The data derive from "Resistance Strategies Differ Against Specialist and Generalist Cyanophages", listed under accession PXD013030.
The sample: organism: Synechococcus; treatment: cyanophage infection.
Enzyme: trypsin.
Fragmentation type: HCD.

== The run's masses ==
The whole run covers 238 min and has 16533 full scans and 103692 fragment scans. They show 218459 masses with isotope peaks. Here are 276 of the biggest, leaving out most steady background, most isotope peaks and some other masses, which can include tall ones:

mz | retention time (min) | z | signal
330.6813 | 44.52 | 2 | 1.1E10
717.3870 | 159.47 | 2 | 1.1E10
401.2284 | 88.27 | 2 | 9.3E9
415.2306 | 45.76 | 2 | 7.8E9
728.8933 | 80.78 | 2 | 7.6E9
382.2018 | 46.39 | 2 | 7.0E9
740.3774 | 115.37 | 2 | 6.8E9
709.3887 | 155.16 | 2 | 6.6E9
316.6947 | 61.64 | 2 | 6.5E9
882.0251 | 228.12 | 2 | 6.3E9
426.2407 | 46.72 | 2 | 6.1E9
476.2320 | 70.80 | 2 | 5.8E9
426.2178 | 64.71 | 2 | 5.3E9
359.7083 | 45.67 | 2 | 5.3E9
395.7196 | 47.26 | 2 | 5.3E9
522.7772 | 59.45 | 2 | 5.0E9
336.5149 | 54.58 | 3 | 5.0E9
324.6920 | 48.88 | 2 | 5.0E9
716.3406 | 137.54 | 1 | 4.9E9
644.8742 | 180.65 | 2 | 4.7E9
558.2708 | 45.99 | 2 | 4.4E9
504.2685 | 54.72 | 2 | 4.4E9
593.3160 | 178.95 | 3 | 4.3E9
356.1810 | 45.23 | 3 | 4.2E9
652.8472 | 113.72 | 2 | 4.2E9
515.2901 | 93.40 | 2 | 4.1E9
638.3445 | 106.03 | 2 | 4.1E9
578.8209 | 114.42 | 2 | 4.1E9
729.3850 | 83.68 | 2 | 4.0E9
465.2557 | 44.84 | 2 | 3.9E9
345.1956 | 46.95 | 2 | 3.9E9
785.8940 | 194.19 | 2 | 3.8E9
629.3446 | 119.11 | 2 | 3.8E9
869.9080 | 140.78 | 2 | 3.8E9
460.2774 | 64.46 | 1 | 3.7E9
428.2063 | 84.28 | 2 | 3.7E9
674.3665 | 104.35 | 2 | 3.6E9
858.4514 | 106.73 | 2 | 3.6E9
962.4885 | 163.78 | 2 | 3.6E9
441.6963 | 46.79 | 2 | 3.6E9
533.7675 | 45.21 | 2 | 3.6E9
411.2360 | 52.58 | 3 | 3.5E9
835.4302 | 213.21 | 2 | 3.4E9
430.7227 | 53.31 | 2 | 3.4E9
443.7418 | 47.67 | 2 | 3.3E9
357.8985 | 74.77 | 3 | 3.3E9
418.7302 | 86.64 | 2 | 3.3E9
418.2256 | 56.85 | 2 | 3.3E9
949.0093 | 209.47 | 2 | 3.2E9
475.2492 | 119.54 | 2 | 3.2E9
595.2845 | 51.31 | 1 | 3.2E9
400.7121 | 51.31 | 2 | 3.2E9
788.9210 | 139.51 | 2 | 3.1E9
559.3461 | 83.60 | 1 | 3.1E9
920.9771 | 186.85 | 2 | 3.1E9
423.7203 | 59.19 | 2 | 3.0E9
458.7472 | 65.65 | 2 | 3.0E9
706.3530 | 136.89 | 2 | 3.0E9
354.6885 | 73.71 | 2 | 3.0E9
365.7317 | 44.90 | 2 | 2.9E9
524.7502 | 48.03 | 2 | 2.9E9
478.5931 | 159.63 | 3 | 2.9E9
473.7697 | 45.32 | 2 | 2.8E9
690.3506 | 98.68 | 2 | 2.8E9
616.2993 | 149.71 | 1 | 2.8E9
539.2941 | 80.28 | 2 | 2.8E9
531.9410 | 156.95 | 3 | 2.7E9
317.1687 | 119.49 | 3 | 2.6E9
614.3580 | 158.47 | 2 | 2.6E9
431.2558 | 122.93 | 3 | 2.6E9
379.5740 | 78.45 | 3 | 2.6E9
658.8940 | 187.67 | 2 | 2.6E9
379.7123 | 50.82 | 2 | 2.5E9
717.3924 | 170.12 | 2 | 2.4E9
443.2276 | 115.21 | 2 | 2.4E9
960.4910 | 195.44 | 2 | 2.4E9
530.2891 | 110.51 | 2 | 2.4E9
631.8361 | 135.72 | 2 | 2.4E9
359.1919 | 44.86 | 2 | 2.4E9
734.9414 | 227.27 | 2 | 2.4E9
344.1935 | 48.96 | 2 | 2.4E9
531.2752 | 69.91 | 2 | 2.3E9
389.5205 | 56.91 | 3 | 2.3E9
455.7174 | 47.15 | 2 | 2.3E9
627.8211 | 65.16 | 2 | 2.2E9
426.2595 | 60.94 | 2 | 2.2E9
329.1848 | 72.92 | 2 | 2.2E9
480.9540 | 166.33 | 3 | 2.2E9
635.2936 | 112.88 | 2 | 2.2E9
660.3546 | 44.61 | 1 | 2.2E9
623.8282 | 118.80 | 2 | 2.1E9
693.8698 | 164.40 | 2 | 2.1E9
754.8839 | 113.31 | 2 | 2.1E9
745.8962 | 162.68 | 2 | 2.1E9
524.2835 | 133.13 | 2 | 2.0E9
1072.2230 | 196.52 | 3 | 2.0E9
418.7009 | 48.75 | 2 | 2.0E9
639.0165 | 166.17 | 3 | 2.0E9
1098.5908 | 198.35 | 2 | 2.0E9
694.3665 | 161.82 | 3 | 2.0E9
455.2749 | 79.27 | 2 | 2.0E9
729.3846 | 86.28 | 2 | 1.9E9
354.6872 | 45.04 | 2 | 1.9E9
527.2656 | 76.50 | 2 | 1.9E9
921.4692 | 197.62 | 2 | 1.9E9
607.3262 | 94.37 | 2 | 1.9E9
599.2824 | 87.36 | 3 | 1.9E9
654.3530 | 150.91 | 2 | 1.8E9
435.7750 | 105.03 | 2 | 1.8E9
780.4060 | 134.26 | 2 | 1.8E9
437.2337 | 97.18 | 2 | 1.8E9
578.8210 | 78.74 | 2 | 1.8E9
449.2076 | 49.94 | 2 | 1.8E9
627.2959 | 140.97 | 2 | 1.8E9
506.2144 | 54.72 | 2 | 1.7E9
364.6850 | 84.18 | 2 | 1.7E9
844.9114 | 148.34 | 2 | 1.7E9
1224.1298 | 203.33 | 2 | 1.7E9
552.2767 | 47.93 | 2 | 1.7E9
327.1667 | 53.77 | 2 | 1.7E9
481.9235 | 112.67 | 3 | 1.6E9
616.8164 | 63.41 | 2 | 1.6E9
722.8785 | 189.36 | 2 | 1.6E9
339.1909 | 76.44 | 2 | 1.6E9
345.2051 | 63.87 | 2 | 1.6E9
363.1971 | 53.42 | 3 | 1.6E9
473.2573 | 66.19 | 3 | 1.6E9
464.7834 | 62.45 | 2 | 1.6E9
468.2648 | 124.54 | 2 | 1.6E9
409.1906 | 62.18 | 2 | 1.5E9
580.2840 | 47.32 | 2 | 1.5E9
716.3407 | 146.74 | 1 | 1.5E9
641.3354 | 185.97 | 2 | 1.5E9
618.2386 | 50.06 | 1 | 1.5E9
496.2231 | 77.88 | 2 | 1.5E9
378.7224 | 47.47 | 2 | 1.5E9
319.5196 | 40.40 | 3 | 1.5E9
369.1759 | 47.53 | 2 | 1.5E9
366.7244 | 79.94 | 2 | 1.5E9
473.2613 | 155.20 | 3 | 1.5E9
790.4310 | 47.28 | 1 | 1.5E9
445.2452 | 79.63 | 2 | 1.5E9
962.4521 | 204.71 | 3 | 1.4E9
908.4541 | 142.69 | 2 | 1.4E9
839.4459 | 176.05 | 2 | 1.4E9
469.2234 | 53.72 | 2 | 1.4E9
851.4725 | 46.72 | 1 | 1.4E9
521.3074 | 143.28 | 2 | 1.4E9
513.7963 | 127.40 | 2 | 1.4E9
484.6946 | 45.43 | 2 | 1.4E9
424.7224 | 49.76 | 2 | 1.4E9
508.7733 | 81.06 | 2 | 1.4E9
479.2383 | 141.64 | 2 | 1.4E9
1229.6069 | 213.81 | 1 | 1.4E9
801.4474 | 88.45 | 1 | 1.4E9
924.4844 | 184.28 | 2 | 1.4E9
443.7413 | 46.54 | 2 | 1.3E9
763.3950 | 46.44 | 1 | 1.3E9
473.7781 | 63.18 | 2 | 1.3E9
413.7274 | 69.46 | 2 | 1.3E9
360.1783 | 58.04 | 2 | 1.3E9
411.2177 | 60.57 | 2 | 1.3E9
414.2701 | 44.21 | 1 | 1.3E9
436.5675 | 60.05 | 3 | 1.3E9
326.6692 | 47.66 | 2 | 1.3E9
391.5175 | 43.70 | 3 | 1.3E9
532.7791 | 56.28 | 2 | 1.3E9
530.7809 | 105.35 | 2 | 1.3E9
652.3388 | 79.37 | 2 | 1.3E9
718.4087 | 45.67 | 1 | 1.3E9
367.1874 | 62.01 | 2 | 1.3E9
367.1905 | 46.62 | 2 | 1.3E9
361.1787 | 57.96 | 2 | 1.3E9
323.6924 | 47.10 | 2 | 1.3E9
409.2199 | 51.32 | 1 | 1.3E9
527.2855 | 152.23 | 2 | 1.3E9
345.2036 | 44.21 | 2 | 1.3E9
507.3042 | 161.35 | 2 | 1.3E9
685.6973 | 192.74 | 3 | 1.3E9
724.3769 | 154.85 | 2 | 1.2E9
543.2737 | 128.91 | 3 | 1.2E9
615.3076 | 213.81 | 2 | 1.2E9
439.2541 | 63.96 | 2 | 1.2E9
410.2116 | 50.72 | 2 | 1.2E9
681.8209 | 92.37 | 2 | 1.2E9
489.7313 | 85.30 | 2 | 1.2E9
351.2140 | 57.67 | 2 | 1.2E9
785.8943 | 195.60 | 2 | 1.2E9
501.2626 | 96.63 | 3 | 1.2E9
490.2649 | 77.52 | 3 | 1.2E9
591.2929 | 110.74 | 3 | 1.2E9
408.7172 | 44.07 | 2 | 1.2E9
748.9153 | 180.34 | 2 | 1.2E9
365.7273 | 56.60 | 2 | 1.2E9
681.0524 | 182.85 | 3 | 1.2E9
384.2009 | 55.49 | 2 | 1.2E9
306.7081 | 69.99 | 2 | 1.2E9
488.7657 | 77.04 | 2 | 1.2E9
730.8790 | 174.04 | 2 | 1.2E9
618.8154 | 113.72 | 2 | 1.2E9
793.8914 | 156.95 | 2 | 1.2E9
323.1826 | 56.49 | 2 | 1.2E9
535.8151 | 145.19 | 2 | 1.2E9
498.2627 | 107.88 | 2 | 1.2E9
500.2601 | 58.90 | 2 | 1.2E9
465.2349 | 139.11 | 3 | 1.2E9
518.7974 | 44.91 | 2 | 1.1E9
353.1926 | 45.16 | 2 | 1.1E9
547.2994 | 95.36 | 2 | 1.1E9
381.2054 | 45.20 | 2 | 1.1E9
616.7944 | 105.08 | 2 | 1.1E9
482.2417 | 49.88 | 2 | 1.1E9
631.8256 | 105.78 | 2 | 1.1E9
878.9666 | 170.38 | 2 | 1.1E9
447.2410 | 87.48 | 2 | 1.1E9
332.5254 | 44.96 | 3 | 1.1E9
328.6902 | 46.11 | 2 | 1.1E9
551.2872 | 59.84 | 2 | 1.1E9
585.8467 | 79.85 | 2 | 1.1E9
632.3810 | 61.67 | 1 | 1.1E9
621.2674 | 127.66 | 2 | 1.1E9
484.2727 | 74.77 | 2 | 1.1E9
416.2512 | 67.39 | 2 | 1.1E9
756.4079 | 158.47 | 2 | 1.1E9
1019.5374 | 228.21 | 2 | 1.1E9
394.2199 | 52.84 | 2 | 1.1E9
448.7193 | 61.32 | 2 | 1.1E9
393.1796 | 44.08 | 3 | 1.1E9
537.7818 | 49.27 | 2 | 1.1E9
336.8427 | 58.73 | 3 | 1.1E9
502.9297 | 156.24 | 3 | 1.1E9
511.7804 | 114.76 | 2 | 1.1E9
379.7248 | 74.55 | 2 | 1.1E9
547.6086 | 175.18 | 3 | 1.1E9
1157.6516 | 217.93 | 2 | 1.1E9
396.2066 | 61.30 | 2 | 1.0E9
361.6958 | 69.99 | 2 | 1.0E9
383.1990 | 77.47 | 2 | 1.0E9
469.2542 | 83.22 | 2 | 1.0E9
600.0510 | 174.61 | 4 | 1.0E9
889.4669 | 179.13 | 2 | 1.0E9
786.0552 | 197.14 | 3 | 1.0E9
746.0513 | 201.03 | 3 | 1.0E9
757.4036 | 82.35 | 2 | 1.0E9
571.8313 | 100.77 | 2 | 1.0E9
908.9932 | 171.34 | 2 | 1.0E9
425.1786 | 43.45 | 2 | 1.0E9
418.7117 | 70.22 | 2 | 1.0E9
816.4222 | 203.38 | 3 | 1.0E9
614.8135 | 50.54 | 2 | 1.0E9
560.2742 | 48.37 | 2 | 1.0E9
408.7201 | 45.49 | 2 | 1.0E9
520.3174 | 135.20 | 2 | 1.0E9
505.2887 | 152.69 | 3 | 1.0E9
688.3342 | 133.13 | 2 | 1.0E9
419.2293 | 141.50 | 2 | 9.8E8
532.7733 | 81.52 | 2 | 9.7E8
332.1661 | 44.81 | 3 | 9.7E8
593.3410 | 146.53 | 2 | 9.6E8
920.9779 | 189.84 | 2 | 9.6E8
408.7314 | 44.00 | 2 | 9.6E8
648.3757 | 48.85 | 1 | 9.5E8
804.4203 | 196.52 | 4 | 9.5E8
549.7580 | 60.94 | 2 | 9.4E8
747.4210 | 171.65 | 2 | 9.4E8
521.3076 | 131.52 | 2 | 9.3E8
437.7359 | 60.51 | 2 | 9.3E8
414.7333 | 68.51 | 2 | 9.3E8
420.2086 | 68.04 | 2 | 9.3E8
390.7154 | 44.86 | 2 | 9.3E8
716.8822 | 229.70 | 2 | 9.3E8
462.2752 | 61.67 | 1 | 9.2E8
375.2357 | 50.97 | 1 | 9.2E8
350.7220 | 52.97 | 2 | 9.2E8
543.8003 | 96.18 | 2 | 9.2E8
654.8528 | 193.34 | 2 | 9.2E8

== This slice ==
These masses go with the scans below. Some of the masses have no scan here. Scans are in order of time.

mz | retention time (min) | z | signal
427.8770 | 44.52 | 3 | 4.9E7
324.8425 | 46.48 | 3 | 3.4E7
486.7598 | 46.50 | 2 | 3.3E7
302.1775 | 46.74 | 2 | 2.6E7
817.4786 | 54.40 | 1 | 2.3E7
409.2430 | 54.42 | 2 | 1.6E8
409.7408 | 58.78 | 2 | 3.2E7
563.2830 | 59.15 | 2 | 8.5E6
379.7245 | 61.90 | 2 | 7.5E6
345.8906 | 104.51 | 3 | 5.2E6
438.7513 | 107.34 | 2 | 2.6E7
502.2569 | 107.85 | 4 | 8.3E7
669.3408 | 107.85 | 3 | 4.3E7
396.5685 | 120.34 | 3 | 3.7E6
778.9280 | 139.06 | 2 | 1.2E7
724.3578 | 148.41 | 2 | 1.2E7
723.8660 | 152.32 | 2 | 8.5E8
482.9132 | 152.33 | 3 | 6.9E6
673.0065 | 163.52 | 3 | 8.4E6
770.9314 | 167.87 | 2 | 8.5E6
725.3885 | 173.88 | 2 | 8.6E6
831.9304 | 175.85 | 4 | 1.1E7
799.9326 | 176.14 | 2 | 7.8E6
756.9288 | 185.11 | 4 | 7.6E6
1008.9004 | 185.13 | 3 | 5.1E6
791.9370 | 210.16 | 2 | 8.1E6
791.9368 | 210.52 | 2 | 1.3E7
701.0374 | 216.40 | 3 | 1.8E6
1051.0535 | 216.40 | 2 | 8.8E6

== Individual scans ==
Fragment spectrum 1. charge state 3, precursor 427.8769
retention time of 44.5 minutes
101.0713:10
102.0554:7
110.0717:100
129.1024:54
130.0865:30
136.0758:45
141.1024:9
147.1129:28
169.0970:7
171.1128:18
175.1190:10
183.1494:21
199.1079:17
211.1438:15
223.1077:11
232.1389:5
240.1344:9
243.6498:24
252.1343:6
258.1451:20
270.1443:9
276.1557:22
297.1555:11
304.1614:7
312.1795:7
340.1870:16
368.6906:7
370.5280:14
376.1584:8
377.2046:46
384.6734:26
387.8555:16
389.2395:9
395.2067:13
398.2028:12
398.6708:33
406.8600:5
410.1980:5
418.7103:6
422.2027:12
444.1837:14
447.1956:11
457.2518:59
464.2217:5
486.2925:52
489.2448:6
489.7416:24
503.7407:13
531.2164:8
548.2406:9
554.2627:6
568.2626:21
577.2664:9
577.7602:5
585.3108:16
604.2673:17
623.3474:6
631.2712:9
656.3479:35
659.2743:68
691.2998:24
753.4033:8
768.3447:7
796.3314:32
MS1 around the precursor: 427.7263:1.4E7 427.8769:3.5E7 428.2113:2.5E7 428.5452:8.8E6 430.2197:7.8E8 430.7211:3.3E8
Call: [+57.0215]-DRDSQHPIEK - 0.50 or D[+57.0215]RDSQHPIEK - 0.10 or DRD[+57.0215]SQHPIEK - 0.10 or something unlisted - 0.30
The peaks do not settle the modification site.
Peak identities (first sequence): 147.1129 [y1]; 276.1557 [y2]; 389.2395 [y3]; 486.2925 [y4]; 243.6498 [y4(2+)]; 623.3474 [y5]; 312.1795 [y5(2+)]; 370.5280 [y9(3+)]; 444.1837 [b3]; 531.2164 [b4]; 659.2743 [b5]; 796.3314 [b6]; 398.6708 [b6(2+)]; 447.1956 [b7(2+)]; 503.7407 [b8(2+)]; 568.2626 [b9(2+)]; 129.1024 [y1-18]; 130.0865 [y1-17]; 258.1451 [y2-18]; 422.2027 [prec-17(3+)]; 183.1494 [int. PI-28]; 211.1438 [int. PI]; 340.1870 [int. PIE]; 101.0713 [immonium Q]; 102.0554 [immonium E]; 110.0717 [immonium H]

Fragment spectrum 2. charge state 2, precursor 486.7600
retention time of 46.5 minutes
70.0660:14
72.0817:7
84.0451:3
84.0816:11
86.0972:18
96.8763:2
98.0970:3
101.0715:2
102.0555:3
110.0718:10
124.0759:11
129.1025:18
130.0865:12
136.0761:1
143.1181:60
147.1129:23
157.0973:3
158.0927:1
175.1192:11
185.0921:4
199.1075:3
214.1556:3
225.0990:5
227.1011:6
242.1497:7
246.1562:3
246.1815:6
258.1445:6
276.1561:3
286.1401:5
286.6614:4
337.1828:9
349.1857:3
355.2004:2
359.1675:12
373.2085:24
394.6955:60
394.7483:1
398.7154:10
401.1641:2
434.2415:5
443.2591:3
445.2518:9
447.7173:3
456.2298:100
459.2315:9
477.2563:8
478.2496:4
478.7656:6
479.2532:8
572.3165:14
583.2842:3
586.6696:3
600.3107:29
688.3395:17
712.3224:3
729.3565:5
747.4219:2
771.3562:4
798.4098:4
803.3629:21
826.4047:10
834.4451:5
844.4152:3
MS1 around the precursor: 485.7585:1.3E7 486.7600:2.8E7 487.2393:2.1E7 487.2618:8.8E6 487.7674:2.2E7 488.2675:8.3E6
Call: SRDQIPEK - 0.90
Peak identities: 147.1129 [y1]; 276.1561 [y2]; 373.2085 [y3]; 359.1675 [b3]; 600.3107 [b5]; 349.1857 [b6(2+)]; 826.4047 [b7]; 129.1025 [y1-18]; 130.0865 [y1-17]; 258.1445 [y2-18]; 355.2004 [y3-18]; 434.2415 [y7-18(2+)]; 583.2842 [b5-17]; 572.3165 [a5]; 798.4098 [a7]; 478.2496 [prec-17(2+)]; 70.0660 [immonium P]; 84.0451 [immonium E-18]; 84.0816 [immonium K-17]; 86.0972 [immonium L/I]; 101.0715 [immonium Q]; 102.0555 [immonium E]

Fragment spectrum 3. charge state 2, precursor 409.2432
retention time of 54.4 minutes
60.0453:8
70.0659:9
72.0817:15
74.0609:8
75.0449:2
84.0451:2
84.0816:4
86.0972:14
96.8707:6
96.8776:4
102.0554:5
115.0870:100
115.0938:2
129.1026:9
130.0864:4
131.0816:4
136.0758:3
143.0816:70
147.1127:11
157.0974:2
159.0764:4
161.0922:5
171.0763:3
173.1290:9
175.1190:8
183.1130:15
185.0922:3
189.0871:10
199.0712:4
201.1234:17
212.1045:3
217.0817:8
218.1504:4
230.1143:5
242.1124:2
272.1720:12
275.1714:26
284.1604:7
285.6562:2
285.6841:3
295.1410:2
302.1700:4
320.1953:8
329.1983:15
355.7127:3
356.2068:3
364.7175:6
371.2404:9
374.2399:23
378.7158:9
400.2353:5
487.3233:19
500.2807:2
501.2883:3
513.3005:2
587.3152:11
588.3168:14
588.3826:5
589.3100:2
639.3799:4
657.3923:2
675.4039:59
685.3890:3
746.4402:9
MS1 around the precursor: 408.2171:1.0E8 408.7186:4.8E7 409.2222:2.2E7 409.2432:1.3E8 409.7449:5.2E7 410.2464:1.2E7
Call: AASTLVGAK - 0.99
Peak identities: 147.1127 [y1]; 218.1504 [y2]; 275.1714 [y3]; 374.2399 [y4]; 487.3233 [y5]; 675.4039 [y7]; 746.4402 [y8]; 143.0816 [b2]; 230.1143 [b3]; 129.1026 [y1-18]; 130.0864 [y1-17]; 201.1234 [y2-17]; 285.6841 [y6-18(2+)]; 657.3923 [y7-18]; 329.1983 [y7-18(2+)]; 364.7175 [y8-18(2+)]; 212.1045 [b3-18]; 115.0870 [a2]; 400.2353 [prec-18(2+)]; 131.0816 [int. AS-28]; 157.0974 [int. VG]; 159.0764 [int. AS]; 161.0922 [int. ST-28]; 171.0763 [int. ST-18]; 189.0871 [int. ST]; 284.1604 [int. STL-18]; 302.1700 [int. STL]; 60.0453 [immonium S]; 72.0817 [immonium V]; 74.0609 [immonium T]; 84.0816 [immonium K-17]; 86.0972 [immonium L/I]

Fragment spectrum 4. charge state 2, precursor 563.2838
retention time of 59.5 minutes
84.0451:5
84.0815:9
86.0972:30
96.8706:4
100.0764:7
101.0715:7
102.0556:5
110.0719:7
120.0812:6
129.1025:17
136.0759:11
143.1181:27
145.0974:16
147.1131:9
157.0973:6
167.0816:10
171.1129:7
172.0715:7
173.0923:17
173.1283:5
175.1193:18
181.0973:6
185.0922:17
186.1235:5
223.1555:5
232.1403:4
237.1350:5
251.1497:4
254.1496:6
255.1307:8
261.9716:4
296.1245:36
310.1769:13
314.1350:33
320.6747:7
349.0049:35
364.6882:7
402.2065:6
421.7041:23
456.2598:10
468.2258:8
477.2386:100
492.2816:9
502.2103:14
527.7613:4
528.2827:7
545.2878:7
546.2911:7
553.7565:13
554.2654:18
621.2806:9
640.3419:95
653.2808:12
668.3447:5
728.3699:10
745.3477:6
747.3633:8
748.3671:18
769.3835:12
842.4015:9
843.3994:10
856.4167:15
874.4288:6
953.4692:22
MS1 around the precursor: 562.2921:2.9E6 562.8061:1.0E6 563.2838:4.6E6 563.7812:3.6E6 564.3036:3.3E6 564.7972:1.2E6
Call: ATPSEPSPPSR - 0.99
Peak identities: 175.1193 [y1]; 456.2598 [y4]; 640.3419 [y6]; 320.6747 [y6(2+)]; 769.3835 [y7]; 856.4167 [y8]; 953.4692 [y9]; 477.2386 [y9(2+)]; 527.7613 [y10(2+)]; 173.0923 [b2]; 145.0974 [a2]; 296.1245 [int. PSE-18]; 314.1350 [int. PSE]; 84.0451 [immonium E-18]; 102.0556 [immonium E]

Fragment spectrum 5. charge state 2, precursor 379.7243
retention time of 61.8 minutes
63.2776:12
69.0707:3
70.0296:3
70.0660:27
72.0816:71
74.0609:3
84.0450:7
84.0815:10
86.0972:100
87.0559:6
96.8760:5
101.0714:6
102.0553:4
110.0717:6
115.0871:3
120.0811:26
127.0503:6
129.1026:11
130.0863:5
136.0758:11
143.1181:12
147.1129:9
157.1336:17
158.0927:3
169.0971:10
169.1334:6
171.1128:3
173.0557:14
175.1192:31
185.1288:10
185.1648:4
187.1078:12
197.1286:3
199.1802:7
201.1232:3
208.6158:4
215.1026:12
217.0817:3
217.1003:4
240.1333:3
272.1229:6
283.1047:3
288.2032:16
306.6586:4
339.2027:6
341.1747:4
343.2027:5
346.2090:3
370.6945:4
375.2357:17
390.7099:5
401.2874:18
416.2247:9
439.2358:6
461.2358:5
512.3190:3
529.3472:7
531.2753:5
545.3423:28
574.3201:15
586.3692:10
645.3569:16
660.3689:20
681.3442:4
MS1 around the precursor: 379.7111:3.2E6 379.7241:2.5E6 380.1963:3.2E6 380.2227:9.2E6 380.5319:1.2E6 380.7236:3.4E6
Call: GNGQLIR as its M+1 isotope - 0.70 or GN[+0.9840]GQLIR - 0.20
Deamidation and a 13C precursor both add about 1 Da.
Peak identities (first sequence): 175.1192 [y1]; 288.2032 [y2]; 401.2874 [y3]; 529.3472 [y4]; 586.3692 [y5]; 158.0927 [y1-17]; 512.3190 [y4-17]; 84.0450 [immonium Q-17]; 86.0972 [immonium L/I]; 87.0559 [immonium N]; 101.0714 [immonium Q]

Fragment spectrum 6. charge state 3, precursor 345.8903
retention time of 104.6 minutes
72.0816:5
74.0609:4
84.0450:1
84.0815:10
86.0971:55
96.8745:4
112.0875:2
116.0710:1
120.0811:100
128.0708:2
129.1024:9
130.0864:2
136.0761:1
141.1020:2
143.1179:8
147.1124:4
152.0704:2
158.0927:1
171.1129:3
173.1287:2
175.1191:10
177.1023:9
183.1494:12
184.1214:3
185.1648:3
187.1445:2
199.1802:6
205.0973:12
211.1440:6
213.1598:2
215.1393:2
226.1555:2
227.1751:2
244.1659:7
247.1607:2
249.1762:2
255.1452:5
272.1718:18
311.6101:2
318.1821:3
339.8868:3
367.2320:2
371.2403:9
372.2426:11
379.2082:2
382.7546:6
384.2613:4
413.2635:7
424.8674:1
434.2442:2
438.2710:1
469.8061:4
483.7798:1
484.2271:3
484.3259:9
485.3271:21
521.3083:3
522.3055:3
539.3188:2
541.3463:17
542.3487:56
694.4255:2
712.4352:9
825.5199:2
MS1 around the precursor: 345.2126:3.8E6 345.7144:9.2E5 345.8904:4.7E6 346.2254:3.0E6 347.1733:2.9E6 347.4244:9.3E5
Call: LPLPLIANGK - 0.65 or something unlisted - 0.35
Peak identities: 147.1124 [y1]; 74.0609 [y1(2+)]; 712.4352 [y7]; 825.5199 [y8]; 413.2635 [y8(2+)]; 211.1440 [b2]; 129.1024 [y1-18]; 130.0864 [y1-17]; 183.1494 [a2]; 339.8868 [prec-18(3+)]; 84.0815 [immonium K-17]; 86.0971 [immonium L/I]

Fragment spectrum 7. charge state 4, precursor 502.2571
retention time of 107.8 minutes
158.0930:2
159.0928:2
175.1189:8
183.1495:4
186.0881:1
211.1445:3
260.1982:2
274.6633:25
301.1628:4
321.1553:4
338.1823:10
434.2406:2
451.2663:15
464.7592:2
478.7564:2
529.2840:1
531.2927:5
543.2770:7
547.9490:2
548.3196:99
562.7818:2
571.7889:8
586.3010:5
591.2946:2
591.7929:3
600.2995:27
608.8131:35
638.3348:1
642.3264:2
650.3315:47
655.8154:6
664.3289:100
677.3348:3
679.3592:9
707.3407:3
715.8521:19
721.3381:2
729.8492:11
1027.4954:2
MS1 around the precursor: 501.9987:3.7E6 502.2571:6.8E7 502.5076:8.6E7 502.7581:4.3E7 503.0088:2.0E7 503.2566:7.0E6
Call: SGRPTRPGFEGGQMPLYR - 0.99
Peak identities: 175.1189 [y1]; 338.1823 [y2]; 451.2663 [y3]; 548.3196 [y4]; 274.6633 [y4(2+)]; 679.3592 [y5]; 301.1628 [b3]; 478.7564 [b9(2+)]; 543.2770 [b10(2+)]; 571.7889 [b11(2+)]; 600.2995 [b12(2+)]; 664.3289 [b13(2+)]; 729.8492 [b14(2+)]; 158.0930 [y1-17]; 321.1553 [y2-17]; 434.2406 [y3-17]; 531.2927 [y4-17]; 638.3348 [b6-17]; 562.7818 [b11-18(2+)]; 591.2946 [b12-18(2+)]; 655.8154 [b13-17(2+)]; 721.3381 [b14-17(2+)]; 183.1495 [int. PL-28]; 186.0881 [int. GQ]; 211.1445 [int. PL]; 591.7929 [b12-18(2+)+i]

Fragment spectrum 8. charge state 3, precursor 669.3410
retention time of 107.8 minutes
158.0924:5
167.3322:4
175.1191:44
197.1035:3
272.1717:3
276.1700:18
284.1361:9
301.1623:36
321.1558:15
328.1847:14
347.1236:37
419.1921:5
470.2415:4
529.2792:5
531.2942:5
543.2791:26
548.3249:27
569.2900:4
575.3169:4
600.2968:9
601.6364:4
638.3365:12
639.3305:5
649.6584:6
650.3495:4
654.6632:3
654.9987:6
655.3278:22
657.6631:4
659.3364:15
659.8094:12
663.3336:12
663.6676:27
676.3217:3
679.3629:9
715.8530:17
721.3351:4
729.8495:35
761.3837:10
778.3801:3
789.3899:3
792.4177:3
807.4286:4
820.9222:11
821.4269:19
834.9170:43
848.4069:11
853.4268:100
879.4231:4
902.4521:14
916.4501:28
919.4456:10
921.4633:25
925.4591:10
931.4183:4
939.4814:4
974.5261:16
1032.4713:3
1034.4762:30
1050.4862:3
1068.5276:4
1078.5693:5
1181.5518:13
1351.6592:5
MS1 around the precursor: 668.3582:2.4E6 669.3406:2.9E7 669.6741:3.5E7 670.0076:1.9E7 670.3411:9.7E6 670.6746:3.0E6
Same neutral mass as scan 7, at another charge and at about the same time. Recurring here: scan 7's b3, b10(2+), b12(2+), b14(2+), y1, y4 and y5.
Call: SGRPTRPGFEGGQMPLYR - 0.99
Peak identities: 175.1191 [y1]; 548.3249 [y4]; 679.3629 [y5]; 807.4286 [y6]; 921.4633 [y8]; 1050.4862 [y9]; 1351.6592 [y12]; 676.3217 [y12(2+)]; 853.4268 [y15(2+)]; 569.2900 [y15(3+)]; 301.1623 [b3]; 328.1847 [b6(2+)]; 543.2791 [b10(2+)]; 600.2968 [b12(2+)]; 729.8495 [b14(2+)]; 778.3801 [b15(2+)]; 834.9170 [b16(2+)]; 916.4501 [b17(2+)]; 158.0924 [y1-17]; 321.1558 [y2-17]; 531.2942 [y4-17]; 284.1361 [b3-17]; 638.3365 [b6-17]; 792.4177 [b8-17]; 939.4814 [b9-17]; 470.2415 [b9-17(2+)]; 1068.5276 [b10-17]; 655.3278 [b13-18(2+)]; 721.3351 [b14-17(2+)]; 663.3336 [prec-18(3+)]; 663.6676 [prec-17(3+)]

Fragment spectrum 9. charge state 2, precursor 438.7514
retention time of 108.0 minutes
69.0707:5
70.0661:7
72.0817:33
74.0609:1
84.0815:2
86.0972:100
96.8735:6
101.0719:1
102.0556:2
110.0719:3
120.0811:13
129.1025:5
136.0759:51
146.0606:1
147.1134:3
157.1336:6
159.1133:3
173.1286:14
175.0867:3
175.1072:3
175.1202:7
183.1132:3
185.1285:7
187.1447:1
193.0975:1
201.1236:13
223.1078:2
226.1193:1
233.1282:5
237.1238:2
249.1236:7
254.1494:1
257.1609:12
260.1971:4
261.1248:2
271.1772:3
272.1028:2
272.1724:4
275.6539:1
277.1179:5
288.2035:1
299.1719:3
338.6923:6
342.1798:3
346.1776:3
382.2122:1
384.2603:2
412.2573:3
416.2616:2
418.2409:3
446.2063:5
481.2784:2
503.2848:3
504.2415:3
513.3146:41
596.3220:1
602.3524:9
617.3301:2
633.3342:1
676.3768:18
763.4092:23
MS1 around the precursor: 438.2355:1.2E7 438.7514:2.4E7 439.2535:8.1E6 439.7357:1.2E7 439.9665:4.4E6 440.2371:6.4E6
Call: ISYPQLR - 0.99
Peak identities: 175.1202 [y1]; 288.2035 [y2]; 416.2616 [y3]; 513.3146 [y4]; 257.1609 [y4(2+)]; 676.3768 [y5]; 338.6923 [y5(2+)]; 763.4092 [y6]; 382.2122 [y6(2+)]; 201.1236 [b2]; 271.1772 [y2-17]; 183.1132 [b2-18]; 346.1776 [b3-18]; 173.1286 [a2]; 226.1193 [int. PQ]; 233.1282 [int. YP-28]; 261.1248 [int. YP]; 70.0661 [immonium P]; 86.0972 [immonium L/I]; 101.0719 [immonium Q]; 136.0759 [immonium Y]

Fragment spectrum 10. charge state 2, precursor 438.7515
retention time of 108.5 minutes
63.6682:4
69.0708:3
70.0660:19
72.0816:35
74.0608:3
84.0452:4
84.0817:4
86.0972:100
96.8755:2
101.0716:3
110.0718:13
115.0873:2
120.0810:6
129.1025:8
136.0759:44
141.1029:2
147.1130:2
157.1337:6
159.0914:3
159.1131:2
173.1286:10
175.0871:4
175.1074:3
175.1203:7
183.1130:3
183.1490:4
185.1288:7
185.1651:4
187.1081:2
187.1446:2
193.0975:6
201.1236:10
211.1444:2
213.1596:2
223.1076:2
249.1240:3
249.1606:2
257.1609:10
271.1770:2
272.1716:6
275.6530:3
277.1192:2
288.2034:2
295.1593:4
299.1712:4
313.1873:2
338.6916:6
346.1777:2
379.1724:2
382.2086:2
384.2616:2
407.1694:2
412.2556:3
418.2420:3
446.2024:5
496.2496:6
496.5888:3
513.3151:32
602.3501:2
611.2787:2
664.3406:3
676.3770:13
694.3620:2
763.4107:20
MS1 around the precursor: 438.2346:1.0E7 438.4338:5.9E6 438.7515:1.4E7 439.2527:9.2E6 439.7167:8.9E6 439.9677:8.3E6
Same precursor as scan 9 and at about the same time. Recurring here: scan 9's y1, y2, y4, y4(2+), y5, y5(2+), y6 and y6(2+).
Call: ISYPQLR - 0.95
Peak identities: 175.1203 [y1]; 288.2034 [y2]; 513.3151 [y4]; 257.1609 [y4(2+)]; 676.3770 [y5]; 338.6916 [y5(2+)]; 763.4107 [y6]; 382.2086 [y6(2+)]; 201.1236 [b2]; 271.1770 [y2-17]; 183.1130 [b2-18]; 346.1777 [b3-18]; 173.1286 [a2]; 70.0660 [immonium P]; 84.0452 [immonium Q-17]; 86.0972 [immonium L/I]; 101.0716 [immonium Q]; 136.0759 [immonium Y]

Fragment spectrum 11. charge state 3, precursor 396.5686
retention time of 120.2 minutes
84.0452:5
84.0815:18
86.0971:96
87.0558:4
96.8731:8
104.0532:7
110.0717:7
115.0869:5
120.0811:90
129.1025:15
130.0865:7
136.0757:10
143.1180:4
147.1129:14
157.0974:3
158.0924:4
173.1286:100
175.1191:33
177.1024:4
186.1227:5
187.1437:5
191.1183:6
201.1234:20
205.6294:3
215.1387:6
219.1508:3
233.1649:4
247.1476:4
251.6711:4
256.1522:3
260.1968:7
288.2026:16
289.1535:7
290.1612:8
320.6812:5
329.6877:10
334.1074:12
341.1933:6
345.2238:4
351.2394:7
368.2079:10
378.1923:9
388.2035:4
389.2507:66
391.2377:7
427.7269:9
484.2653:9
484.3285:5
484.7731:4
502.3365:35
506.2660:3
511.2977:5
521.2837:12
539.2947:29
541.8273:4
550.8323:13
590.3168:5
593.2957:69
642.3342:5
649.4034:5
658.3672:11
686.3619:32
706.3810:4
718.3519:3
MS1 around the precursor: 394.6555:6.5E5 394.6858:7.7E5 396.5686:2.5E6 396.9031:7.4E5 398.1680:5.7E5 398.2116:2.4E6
Call: SPRPTFLTLR - 0.99
Peak identities: 175.1191 [y1]; 288.2026 [y2]; 389.2507 [y3]; 502.3365 [y4]; 251.6711 [y4(2+)]; 649.4034 [y5]; 550.8323 [y9(2+)]; 341.1933 [b3]; 539.2947 [b5]; 686.3619 [b6]; 158.0924 [y1-17]; 186.1227 [y3-18(2+)]; 484.3285 [y4-18]; 541.8273 [y9-18(2+)]; 521.2837 [b5-18]; 157.0974 [a2]; 511.2977 [a5]; 658.3672 [a6]; 187.1437 [int. LT-28]; 215.1387 [int. LT]; 86.0971 [immonium L/I]; 120.0811 [immonium F]

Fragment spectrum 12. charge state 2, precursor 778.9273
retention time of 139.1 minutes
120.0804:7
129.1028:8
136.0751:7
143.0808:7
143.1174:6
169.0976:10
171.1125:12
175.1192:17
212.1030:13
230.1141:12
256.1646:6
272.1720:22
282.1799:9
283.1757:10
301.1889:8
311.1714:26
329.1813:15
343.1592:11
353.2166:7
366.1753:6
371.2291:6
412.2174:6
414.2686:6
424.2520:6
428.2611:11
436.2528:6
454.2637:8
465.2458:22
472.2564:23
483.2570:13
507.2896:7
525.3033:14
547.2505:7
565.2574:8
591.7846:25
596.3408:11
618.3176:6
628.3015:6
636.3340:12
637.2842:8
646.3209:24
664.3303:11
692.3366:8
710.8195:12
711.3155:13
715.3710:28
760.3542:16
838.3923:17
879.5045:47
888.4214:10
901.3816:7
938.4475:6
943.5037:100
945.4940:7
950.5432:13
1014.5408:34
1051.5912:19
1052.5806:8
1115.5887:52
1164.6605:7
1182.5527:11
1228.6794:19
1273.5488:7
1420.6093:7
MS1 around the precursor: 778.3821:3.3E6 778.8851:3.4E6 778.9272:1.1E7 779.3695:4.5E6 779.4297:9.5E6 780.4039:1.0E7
Call: AASVLTAPM[+15.9949]ASIGVPR - 0.99
Peak identities: 175.1192 [y1]; 272.1720 [y2]; 428.2611 [y4]; 943.5037 [y9]; 472.2564 [y9(2+)]; 1014.5408 [y10]; 1115.5887 [y11]; 1228.6794 [y12]; 143.0808 [b2]; 230.1141 [b3]; 329.1813 [b4]; 879.5045 [y9-64]; 950.5432 [y10-64]; 1051.5912 [y11-64]; 212.1030 [b3-18]; 311.1714 [b4-18]; 424.2520 [b5-18]; 525.3033 [b6-18]; 596.3408 [b7-18]; 301.1889 [a4]; 143.1174 [int. IG-28]; 169.0976 [int. AP]; 171.1125 [int. IG]; 371.2291 [int. ASVL]

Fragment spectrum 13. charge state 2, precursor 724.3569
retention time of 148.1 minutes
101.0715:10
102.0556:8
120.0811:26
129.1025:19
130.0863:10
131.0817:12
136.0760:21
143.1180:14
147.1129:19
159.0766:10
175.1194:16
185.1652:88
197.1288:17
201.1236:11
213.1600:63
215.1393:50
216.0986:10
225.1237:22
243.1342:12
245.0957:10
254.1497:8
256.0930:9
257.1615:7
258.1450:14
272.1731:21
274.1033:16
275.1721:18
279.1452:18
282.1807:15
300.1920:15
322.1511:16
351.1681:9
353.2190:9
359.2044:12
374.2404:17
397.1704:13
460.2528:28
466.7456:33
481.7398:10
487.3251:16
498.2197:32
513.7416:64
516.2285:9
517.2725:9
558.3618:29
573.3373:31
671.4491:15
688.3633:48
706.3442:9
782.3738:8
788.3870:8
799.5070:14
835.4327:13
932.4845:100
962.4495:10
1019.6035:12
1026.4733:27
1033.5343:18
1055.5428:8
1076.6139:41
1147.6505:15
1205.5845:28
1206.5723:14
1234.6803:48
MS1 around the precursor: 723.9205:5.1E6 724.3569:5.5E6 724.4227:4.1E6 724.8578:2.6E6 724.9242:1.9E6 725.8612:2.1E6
Call: ELGDTPFN[+0.9840]ITSPR - 0.99
Peak identities: 175.1194 [y1]; 272.1731 [y2]; 359.2044 [y3]; 460.2528 [y4]; 573.3373 [y5]; 688.3633 [y6]; 835.4327 [y7]; 932.4845 [y8]; 466.7456 [y8(2+)]; 1033.5343 [y9]; 517.2725 [y9(2+)]; 1205.5845 [y11]; 243.1342 [b2]; 516.2285 [b5]; 225.1237 [b2-18]; 397.1704 [b4-18]; 498.2197 [b5-18]; 102.0556 [a1]; 215.1393 [a2]; 256.0930 [int. GDT-18]; 274.1033 [int. GDT]; 120.0811 [immonium F]

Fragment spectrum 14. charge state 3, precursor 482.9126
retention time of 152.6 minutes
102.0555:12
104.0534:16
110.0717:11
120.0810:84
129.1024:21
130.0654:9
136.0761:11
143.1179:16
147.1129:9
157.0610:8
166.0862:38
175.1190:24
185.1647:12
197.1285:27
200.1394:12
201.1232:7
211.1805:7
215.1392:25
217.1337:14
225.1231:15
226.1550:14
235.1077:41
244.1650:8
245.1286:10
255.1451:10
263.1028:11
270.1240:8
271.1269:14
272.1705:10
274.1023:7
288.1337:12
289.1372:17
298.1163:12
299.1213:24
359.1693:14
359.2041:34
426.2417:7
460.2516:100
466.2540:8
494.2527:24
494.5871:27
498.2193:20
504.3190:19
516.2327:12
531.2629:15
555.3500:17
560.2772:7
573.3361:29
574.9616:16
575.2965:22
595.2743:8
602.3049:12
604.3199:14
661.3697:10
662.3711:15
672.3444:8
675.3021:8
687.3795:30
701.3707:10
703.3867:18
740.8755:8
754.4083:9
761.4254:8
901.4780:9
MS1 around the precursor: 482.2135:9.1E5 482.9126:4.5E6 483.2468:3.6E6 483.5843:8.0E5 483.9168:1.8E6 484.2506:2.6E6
Compared with scan 13, the neutral mass is about 0.98 Da lighter. Recurring here: that scan's b5, y1, y2, y3, y4 and y5. Shifted by that mass, divided by the ion's charge: that scan's y6 to 687.3795, y8(2+) to 466.2540.
Call: ELGDTPFNITSPR - 0.99
Peak identities: 175.1190 [y1]; 272.1705 [y2]; 359.2041 [y3]; 460.2516 [y4]; 573.3361 [y5]; 687.3795 [y6]; 466.2540 [y8(2+)]; 516.2327 [b5]; 255.1451 [y2-17]; 225.1231 [b2-18]; 498.2193 [b5-18]; 595.2743 [b6-18]; 102.0555 [a1]; 215.1392 [a2]; 274.1023 [int. GDT]; 359.1693 [int. PFN]; 120.0810 [immonium F]

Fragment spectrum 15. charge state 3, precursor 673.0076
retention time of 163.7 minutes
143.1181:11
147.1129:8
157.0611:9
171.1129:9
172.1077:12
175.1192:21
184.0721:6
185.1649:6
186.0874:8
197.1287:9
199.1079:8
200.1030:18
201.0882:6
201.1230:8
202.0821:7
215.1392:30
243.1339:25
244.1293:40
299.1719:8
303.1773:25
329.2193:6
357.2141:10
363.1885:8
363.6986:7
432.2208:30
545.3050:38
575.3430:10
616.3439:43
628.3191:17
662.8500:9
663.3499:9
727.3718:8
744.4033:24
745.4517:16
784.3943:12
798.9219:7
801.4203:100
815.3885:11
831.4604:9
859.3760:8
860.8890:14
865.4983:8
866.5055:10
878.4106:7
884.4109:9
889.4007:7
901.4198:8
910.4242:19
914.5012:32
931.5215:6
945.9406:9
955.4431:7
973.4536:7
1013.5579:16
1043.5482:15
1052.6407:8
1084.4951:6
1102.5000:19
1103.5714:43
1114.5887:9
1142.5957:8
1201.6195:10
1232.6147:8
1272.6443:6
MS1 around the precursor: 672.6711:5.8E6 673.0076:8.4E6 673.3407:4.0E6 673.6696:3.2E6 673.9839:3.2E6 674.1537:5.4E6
Call: SGVIGDSGAASAELGQALEQR as its M+1 isotope - 0.99
Peak identities: 175.1192 [y1]; 303.1773 [y2]; 432.2208 [y3]; 545.3050 [y4]; 616.3439 [y5]; 744.4033 [y6]; 801.4203 [y7]; 914.5012 [y8]; 1043.5482 [y9]; 1114.5887 [y10]; 1201.6195 [y11]; 1272.6443 [y12]; 244.1293 [b3]; 357.2141 [b4]; 815.3885 [b10]; 973.4536 [b12]; 1102.5000 [b13]; 727.3718 [y6-17]; 363.6986 [y6-18(2+)]; 784.3943 [y7-17]; 628.3191 [y12-17(2+)]; 663.3499 [y13-18(2+)]; 884.4109 [b11-18]; 955.4431 [b12-18]; 1084.4951 [b13-18]; 329.2193 [a4]; 143.1181 [int. IG-28]; 171.1129 [int. IG]; 172.1077 [int. QA-28]; 186.0874 [int. GQ]; 200.1030 [int. QA]; 201.0882 [int. AE]; 215.1392 [int. EL-28]; 243.1339 [int. EL]; 299.1719 [int. LGQ]

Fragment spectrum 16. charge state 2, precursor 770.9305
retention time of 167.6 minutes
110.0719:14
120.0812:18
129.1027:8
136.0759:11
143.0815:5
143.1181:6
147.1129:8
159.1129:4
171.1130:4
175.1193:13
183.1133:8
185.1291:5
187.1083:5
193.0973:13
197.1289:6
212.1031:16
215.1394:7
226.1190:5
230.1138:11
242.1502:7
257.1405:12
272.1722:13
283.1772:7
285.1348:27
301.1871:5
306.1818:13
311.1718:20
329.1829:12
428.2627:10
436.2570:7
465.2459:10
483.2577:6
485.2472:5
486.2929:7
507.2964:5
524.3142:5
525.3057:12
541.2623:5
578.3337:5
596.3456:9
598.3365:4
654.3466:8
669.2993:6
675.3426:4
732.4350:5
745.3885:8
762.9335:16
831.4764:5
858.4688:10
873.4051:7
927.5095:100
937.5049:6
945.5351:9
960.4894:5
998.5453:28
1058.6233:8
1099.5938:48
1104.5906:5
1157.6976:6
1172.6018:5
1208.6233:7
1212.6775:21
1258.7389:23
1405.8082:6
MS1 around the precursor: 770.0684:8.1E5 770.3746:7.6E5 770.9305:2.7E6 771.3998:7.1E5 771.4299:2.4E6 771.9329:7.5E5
Compared with scan 12, the neutral mass is about 15.99 Da lighter. Recurring here: scan 12's b2, b3, b4, y1, y2 and y4. Moved by the same mass: that scan's y9 to 927.5095, y10 to 998.5453, y11 to 1099.5938, y12 to 1212.6775.
Call: AASVLTAPMASIGVPR - 0.99
Peak identities: 175.1193 [y1]; 272.1722 [y2]; 428.2627 [y4]; 927.5095 [y9]; 998.5453 [y10]; 1099.5938 [y11]; 1212.6775 [y12]; 143.0815 [b2]; 230.1138 [b3]; 329.1829 [b4]; 524.3142 [y5-17]; 212.1031 [b3-18]; 311.1718 [b4-18]; 525.3057 [b6-18]; 596.3456 [b7-18]; 301.1871 [a4]; 143.1181 [int. IG-28]; 159.1129 [int. SV-28]; 171.1130 [int. IG]; 187.1083 [int. SV]; 197.1289 [int. VP]; 215.1394 [int. LT]

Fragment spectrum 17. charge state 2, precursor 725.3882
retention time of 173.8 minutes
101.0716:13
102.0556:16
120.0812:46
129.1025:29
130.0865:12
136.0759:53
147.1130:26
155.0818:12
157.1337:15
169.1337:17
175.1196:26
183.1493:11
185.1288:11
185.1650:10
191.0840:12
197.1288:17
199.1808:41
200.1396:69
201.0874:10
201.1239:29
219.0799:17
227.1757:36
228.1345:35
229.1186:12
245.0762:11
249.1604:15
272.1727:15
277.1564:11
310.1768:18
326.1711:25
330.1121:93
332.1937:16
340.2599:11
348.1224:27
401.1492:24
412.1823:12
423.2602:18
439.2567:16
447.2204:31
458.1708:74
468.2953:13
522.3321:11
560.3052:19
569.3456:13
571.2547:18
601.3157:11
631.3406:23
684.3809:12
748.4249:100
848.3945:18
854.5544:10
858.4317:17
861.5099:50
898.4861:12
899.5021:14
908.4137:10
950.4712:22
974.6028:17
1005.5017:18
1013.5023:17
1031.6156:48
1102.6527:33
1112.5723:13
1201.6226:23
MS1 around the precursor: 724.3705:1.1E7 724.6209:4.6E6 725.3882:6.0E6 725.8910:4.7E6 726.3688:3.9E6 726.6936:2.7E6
Call: EAM[+15.9949]AGLLPEVLYK - 0.99
Peak identities: 147.1130 [y1]; 310.1768 [y2]; 423.2602 [y3]; 522.3321 [y4]; 748.4249 [y6]; 861.5099 [y7]; 974.6028 [y8]; 1031.6156 [y9]; 1102.6527 [y10]; 201.0874 [b2]; 348.1224 [b3]; 129.1025 [y1-18]; 130.0865 [y1-17]; 330.1121 [b3-18]; 401.1492 [b4-18]; 412.1823 [b5-64]; 458.1708 [b5-18]; 571.2547 [b6-18]; 102.0556 [a1]; 191.0840 [int. AM[+15.9949]-28]; 199.1808 [int. LL-28]; 201.1239 [int. EV-28]; 219.0799 [int. AM[+15.9949]]; 227.1757 [int. LL]; 229.1186 [int. EV]; 249.1604 [int. LY-28]; 277.1564 [int. LY]; 326.1711 [int. PEV]; 439.2567 [int. LPEV]; 136.0759 [immonium Y]

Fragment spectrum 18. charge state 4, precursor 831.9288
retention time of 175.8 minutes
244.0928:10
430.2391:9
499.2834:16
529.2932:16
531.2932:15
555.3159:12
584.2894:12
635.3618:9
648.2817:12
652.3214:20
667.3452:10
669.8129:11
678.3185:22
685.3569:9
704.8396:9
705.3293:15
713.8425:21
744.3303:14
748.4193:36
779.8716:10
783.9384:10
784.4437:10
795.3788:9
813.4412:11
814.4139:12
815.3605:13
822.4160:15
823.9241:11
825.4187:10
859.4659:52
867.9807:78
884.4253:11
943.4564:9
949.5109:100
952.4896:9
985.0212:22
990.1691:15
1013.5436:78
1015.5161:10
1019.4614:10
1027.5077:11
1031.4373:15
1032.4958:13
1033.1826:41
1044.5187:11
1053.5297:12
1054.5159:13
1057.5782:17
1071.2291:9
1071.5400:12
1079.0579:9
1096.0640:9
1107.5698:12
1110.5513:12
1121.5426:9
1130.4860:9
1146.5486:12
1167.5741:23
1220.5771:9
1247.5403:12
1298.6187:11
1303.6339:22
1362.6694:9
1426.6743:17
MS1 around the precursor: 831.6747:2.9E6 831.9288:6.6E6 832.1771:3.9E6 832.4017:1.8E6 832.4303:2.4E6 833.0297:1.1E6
Call: LLEGDRGPNTGGMGAYAPAPLLDAEGLEQVRR as its M+1 isotope - 0.90
Peak identities: 1057.5782 [y9]; 529.2932 [y9(2+)]; 748.4193 [y13(2+)]; 499.2834 [y13(3+)]; 783.9384 [y14(2+)]; 555.3159 [y15(3+)]; 867.9807 [y16(2+)]; 949.5109 [y17(2+)]; 985.0212 [y18(2+)]; 1013.5436 [y19(2+)]; 1079.0579 [y20(2+)]; 1107.5698 [y21(2+)]; 990.1691 [y29(3+)]; 1033.1826 [y30(3+)]; 952.4896 [b9]; 1053.5297 [b10]; 1110.5513 [b11]; 1167.5741 [b12]; 584.2894 [b12(2+)]; 1298.6187 [b13]; 678.3185 [b14(2+)]; 1426.6743 [b15]; 713.8425 [b15(2+)]; 795.3788 [b16(2+)]; 859.4659 [y16-17(2+)]; 667.3452 [b6-17]; 669.8129 [b14-17(2+)]; 704.8396 [b15-18(2+)]; 705.3293 [b15-17(2+)]; 784.4437 [y14(2+)+i]

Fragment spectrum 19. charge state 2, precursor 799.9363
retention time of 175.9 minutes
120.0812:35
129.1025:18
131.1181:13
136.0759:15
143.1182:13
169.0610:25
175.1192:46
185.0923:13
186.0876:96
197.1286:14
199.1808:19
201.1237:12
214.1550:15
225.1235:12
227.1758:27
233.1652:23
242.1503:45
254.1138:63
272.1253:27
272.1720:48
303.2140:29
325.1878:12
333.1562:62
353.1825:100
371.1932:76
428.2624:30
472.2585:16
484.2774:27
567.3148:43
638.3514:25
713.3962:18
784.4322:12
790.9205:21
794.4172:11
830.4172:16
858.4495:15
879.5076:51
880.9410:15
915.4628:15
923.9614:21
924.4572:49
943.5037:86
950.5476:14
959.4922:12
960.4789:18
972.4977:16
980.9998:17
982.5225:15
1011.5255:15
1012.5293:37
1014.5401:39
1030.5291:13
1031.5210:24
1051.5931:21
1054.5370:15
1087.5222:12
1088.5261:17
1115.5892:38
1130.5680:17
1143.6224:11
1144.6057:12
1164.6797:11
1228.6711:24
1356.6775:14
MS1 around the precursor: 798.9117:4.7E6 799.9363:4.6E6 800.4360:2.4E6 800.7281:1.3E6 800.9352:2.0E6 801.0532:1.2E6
Relative to scan 12, this peptide measures about 42.02 Da heavier. Shared peaks include scan 12's y1, y2, y4, y9, y9(2+), y10, y11 and y12. Shifted by that mass: that scan's b2 to 185.0923, b3 to 272.1253, b4 to 371.1932.
Call: [+42.0106]-AASVLTAPM[+15.9949]ASIGVPR - 0.99
Peak identities: 175.1192 [y1]; 272.1720 [y2]; 428.2624 [y4]; 943.5037 [y9]; 472.2585 [y9(2+)]; 1014.5401 [y10]; 1115.5892 [y11]; 1228.6711 [y12]; 185.0923 [b2]; 272.1253 [b3]; 371.1932 [b4]; 484.2774 [b5]; 879.5076 [y9-64]; 950.5476 [y10-64]; 1051.5931 [y11-64]; 1164.6797 [y12-64]; 254.1138 [b3-18]; 353.1825 [b4-18]; 567.3148 [b6-18]; 638.3514 [b7-18]; 790.9205 [prec-18(2+)]; 197.1286 [int. VP]; 201.1237 [int. SI]

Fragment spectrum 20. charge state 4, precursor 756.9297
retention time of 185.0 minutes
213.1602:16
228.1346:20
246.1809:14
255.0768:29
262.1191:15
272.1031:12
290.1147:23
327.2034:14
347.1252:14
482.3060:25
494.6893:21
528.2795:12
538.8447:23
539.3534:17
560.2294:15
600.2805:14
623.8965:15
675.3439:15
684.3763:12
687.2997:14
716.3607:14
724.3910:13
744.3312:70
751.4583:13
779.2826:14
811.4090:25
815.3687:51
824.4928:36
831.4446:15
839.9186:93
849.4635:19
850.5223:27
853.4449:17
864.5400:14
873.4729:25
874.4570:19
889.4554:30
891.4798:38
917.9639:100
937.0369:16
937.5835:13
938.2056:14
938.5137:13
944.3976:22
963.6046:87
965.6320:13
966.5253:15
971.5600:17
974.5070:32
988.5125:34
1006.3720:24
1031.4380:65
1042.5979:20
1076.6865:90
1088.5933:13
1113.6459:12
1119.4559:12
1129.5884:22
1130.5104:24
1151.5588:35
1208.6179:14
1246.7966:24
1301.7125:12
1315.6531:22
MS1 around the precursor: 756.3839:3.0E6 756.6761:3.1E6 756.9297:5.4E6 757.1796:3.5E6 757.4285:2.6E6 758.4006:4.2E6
Call: VLLGRPDVLIIGVGGGDKIYN[+0.9840]GEEAAAVVK as its M+1 isotope - 0.90
Peak identities: 246.1809 [y2]; 873.4729 [y9]; 988.5125 [y10]; 1151.5588 [y11]; 811.4090 [y16(2+)]; 839.9186 [y17(2+)]; 889.4554 [y18(2+)]; 917.9639 [y19(2+)]; 974.5070 [y20(2+)]; 213.1602 [b2]; 751.4583 [b7]; 850.5223 [b8]; 963.6046 [b9]; 482.3060 [b9(2+)]; 1076.6865 [b10]; 538.8447 [b10(2+)]; 1246.7966 [b12]; 623.8965 [b12(2+)]; 327.2034 [int. IGVG]

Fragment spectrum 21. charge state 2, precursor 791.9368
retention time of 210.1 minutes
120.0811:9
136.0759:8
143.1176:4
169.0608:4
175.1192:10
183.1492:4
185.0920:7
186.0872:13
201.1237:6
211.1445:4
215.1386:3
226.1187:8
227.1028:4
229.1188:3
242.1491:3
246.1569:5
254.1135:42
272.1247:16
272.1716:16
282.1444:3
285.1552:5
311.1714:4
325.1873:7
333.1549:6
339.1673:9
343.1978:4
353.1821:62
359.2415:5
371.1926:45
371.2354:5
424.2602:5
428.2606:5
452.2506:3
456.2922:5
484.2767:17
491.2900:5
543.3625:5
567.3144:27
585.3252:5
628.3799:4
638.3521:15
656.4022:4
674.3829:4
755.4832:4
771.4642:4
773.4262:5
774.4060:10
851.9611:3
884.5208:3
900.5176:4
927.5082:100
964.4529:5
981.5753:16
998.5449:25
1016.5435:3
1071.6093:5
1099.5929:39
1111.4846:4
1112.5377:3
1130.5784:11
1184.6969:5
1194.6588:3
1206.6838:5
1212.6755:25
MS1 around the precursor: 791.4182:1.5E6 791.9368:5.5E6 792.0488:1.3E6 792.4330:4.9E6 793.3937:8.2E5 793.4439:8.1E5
Against scan 19, the neutral mass is about 16.00 Da lighter. Recurring here: scan 19's b2, b3, b4, b5, y1, y2 and y4. Shifted by that mass: that scan's y9 to 927.5082, y10 to 998.5449, y11 to 1099.5929, y12 to 1212.6755.
Call: [+42.0106]-AASVLTAPMASIGVPR - 0.99
Peak identities: 175.1192 [y1]; 272.1716 [y2]; 428.2606 [y4]; 628.3799 [y6]; 927.5082 [y9]; 998.5449 [y10]; 1099.5929 [y11]; 1212.6755 [y12]; 185.0920 [b2]; 272.1247 [b3]; 371.1926 [b4]; 484.2767 [b5]; 585.3252 [b6]; 1194.6588 [y12-18]; 254.1135 [b3-18]; 353.1821 [b4-18]; 567.3144 [b6-18]; 638.3521 [b7-18]; 343.1978 [a4]; 201.1237 [int. SI]; 215.1386 [int. LT]

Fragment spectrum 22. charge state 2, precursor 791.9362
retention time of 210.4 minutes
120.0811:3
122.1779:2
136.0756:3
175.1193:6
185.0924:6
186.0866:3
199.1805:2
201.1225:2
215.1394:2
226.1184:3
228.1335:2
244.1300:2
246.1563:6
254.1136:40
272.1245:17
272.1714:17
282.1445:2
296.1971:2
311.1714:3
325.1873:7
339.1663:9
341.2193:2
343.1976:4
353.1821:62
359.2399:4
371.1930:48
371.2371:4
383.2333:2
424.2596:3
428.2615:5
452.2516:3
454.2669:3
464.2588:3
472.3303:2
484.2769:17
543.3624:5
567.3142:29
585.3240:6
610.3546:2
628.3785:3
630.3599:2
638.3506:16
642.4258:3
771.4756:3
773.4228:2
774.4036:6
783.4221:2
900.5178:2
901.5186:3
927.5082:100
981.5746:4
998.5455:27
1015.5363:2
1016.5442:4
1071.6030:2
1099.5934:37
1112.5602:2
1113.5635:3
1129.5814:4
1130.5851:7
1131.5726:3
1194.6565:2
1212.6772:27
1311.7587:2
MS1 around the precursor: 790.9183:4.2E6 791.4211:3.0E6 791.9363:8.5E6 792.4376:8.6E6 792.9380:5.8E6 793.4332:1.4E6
The same precursor as scan 21 and at about the same time. Recurring here: scan 21's y1, y2, y4, y6, y9, y10, y11 and y12.
Call: [+42.0106]-AASVLTAPMASIGVPR - 0.99
Peak identities: 175.1193 [y1]; 272.1714 [y2]; 371.2371 [y3]; 428.2615 [y4]; 628.3785 [y6]; 927.5082 [y9]; 464.2588 [y9(2+)]; 998.5455 [y10]; 1099.5934 [y11]; 1212.6772 [y12]; 185.0924 [b2]; 272.1245 [b3]; 371.1930 [b4]; 484.2769 [b5]; 585.3240 [b6]; 1194.6565 [y12-18]; 254.1136 [b3-18]; 353.1821 [b4-18]; 567.3142 [b6-18]; 638.3506 [b7-18]; 244.1300 [a3]; 343.1976 [a4]; 783.4221 [prec-17(2+)]; 201.1225 [int. SI]; 215.1394 [int. LT]

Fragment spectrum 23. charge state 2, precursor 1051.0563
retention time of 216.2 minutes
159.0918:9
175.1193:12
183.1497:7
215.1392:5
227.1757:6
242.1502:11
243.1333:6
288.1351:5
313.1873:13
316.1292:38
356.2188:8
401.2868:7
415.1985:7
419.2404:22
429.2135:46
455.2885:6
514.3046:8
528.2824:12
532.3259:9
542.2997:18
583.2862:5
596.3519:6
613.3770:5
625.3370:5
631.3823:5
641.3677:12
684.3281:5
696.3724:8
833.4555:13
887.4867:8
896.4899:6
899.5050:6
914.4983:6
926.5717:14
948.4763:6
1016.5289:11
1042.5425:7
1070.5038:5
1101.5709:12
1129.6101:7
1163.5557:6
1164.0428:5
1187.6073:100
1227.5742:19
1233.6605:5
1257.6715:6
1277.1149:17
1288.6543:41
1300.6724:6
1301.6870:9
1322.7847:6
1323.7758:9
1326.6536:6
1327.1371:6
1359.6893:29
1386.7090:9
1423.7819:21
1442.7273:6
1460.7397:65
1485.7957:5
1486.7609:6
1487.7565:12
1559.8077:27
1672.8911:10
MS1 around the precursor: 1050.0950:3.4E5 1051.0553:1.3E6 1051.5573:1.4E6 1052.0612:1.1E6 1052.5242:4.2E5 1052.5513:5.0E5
Call: WELLVTATPAADATEIPFR - 0.99
Peak identities: 175.1193 [y1]; 419.2404 [y3]; 532.3259 [y4]; 833.4555 [y7]; 948.4763 [y8]; 1187.6073 [y11]; 1288.6543 [y12]; 1359.6893 [y13]; 1460.7397 [y14]; 1559.8077 [y15]; 1672.8911 [y16]; 316.1292 [b2]; 429.2135 [b3]; 542.2997 [b4]; 641.3677 [b5]; 914.4983 [b8]; 1442.7273 [y14-18]; 896.4899 [b8-18]; 288.1351 [a2]; 514.3046 [a4]; 1042.5425 [prec-17(2+)]; 215.1392 [int. EL-28]; 227.1757 [int. LL]; 243.1333 [int. EL]; 356.2188 [int. ELL]; 455.2885 [int. ELLV]; 159.0918 [immonium W]

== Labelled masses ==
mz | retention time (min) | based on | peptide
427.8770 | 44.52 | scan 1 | [+57.0215]-DRDSQHPIEK (only a guess)
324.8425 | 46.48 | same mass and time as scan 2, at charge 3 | SRDQIPEK
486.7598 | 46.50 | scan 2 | SRDQIPEK
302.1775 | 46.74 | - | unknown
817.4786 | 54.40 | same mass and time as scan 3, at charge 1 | AASTLVGAK
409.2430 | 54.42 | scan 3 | AASTLVGAK
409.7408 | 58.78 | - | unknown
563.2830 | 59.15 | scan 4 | ATPSEPSPPSR
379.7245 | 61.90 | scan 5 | GNGQLIR as its M+1 isotope (uncertain)
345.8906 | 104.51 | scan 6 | LPLPLIANGK (uncertain)
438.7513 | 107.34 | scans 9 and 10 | ISYPQLR
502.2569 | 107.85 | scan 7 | SGRPTRPGFEGGQMPLYR
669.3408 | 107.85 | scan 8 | SGRPTRPGFEGGQMPLYR
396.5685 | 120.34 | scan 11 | SPRPTFLTLR
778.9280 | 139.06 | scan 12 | AASVLTAPM[+15.9949]ASIGVPR
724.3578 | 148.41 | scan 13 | ELGDTPFN[+0.9840]ITSPR
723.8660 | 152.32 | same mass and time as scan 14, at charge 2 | ELGDTPFNITSPR
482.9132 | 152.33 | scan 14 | ELGDTPFNITSPR
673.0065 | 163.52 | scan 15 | SGVIGDSGAASAELGQALEQR as its M+1 isotope
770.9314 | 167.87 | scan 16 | AASVLTAPMASIGVPR
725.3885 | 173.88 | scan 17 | EAM[+15.9949]AGLLPEVLYK
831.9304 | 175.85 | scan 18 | LLEGDRGPNTGGMGAYAPAPLLDAEGLEQVRR as its M+1 isotope
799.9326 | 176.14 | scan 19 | [+42.0106]-AASVLTAPM[+15.9949]ASIGVPR
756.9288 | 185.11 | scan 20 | VLLGRPDVLIIGVGGGDKIYN[+0.9840]GEEAAAVVK as its M+1 isotope
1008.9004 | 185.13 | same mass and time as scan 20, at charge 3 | VLLGRPDVLIIGVGGGDKIYN[+0.9840]GEEAAAVVK as its M+1 isotope
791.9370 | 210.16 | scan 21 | [+42.0106]-AASVLTAPMASIGVPR
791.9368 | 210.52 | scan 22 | [+42.0106]-AASVLTAPMASIGVPR
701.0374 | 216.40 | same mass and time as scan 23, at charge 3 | WELLVTATPAADATEIPFR
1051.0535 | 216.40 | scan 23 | WELLVTATPAADATEIPFR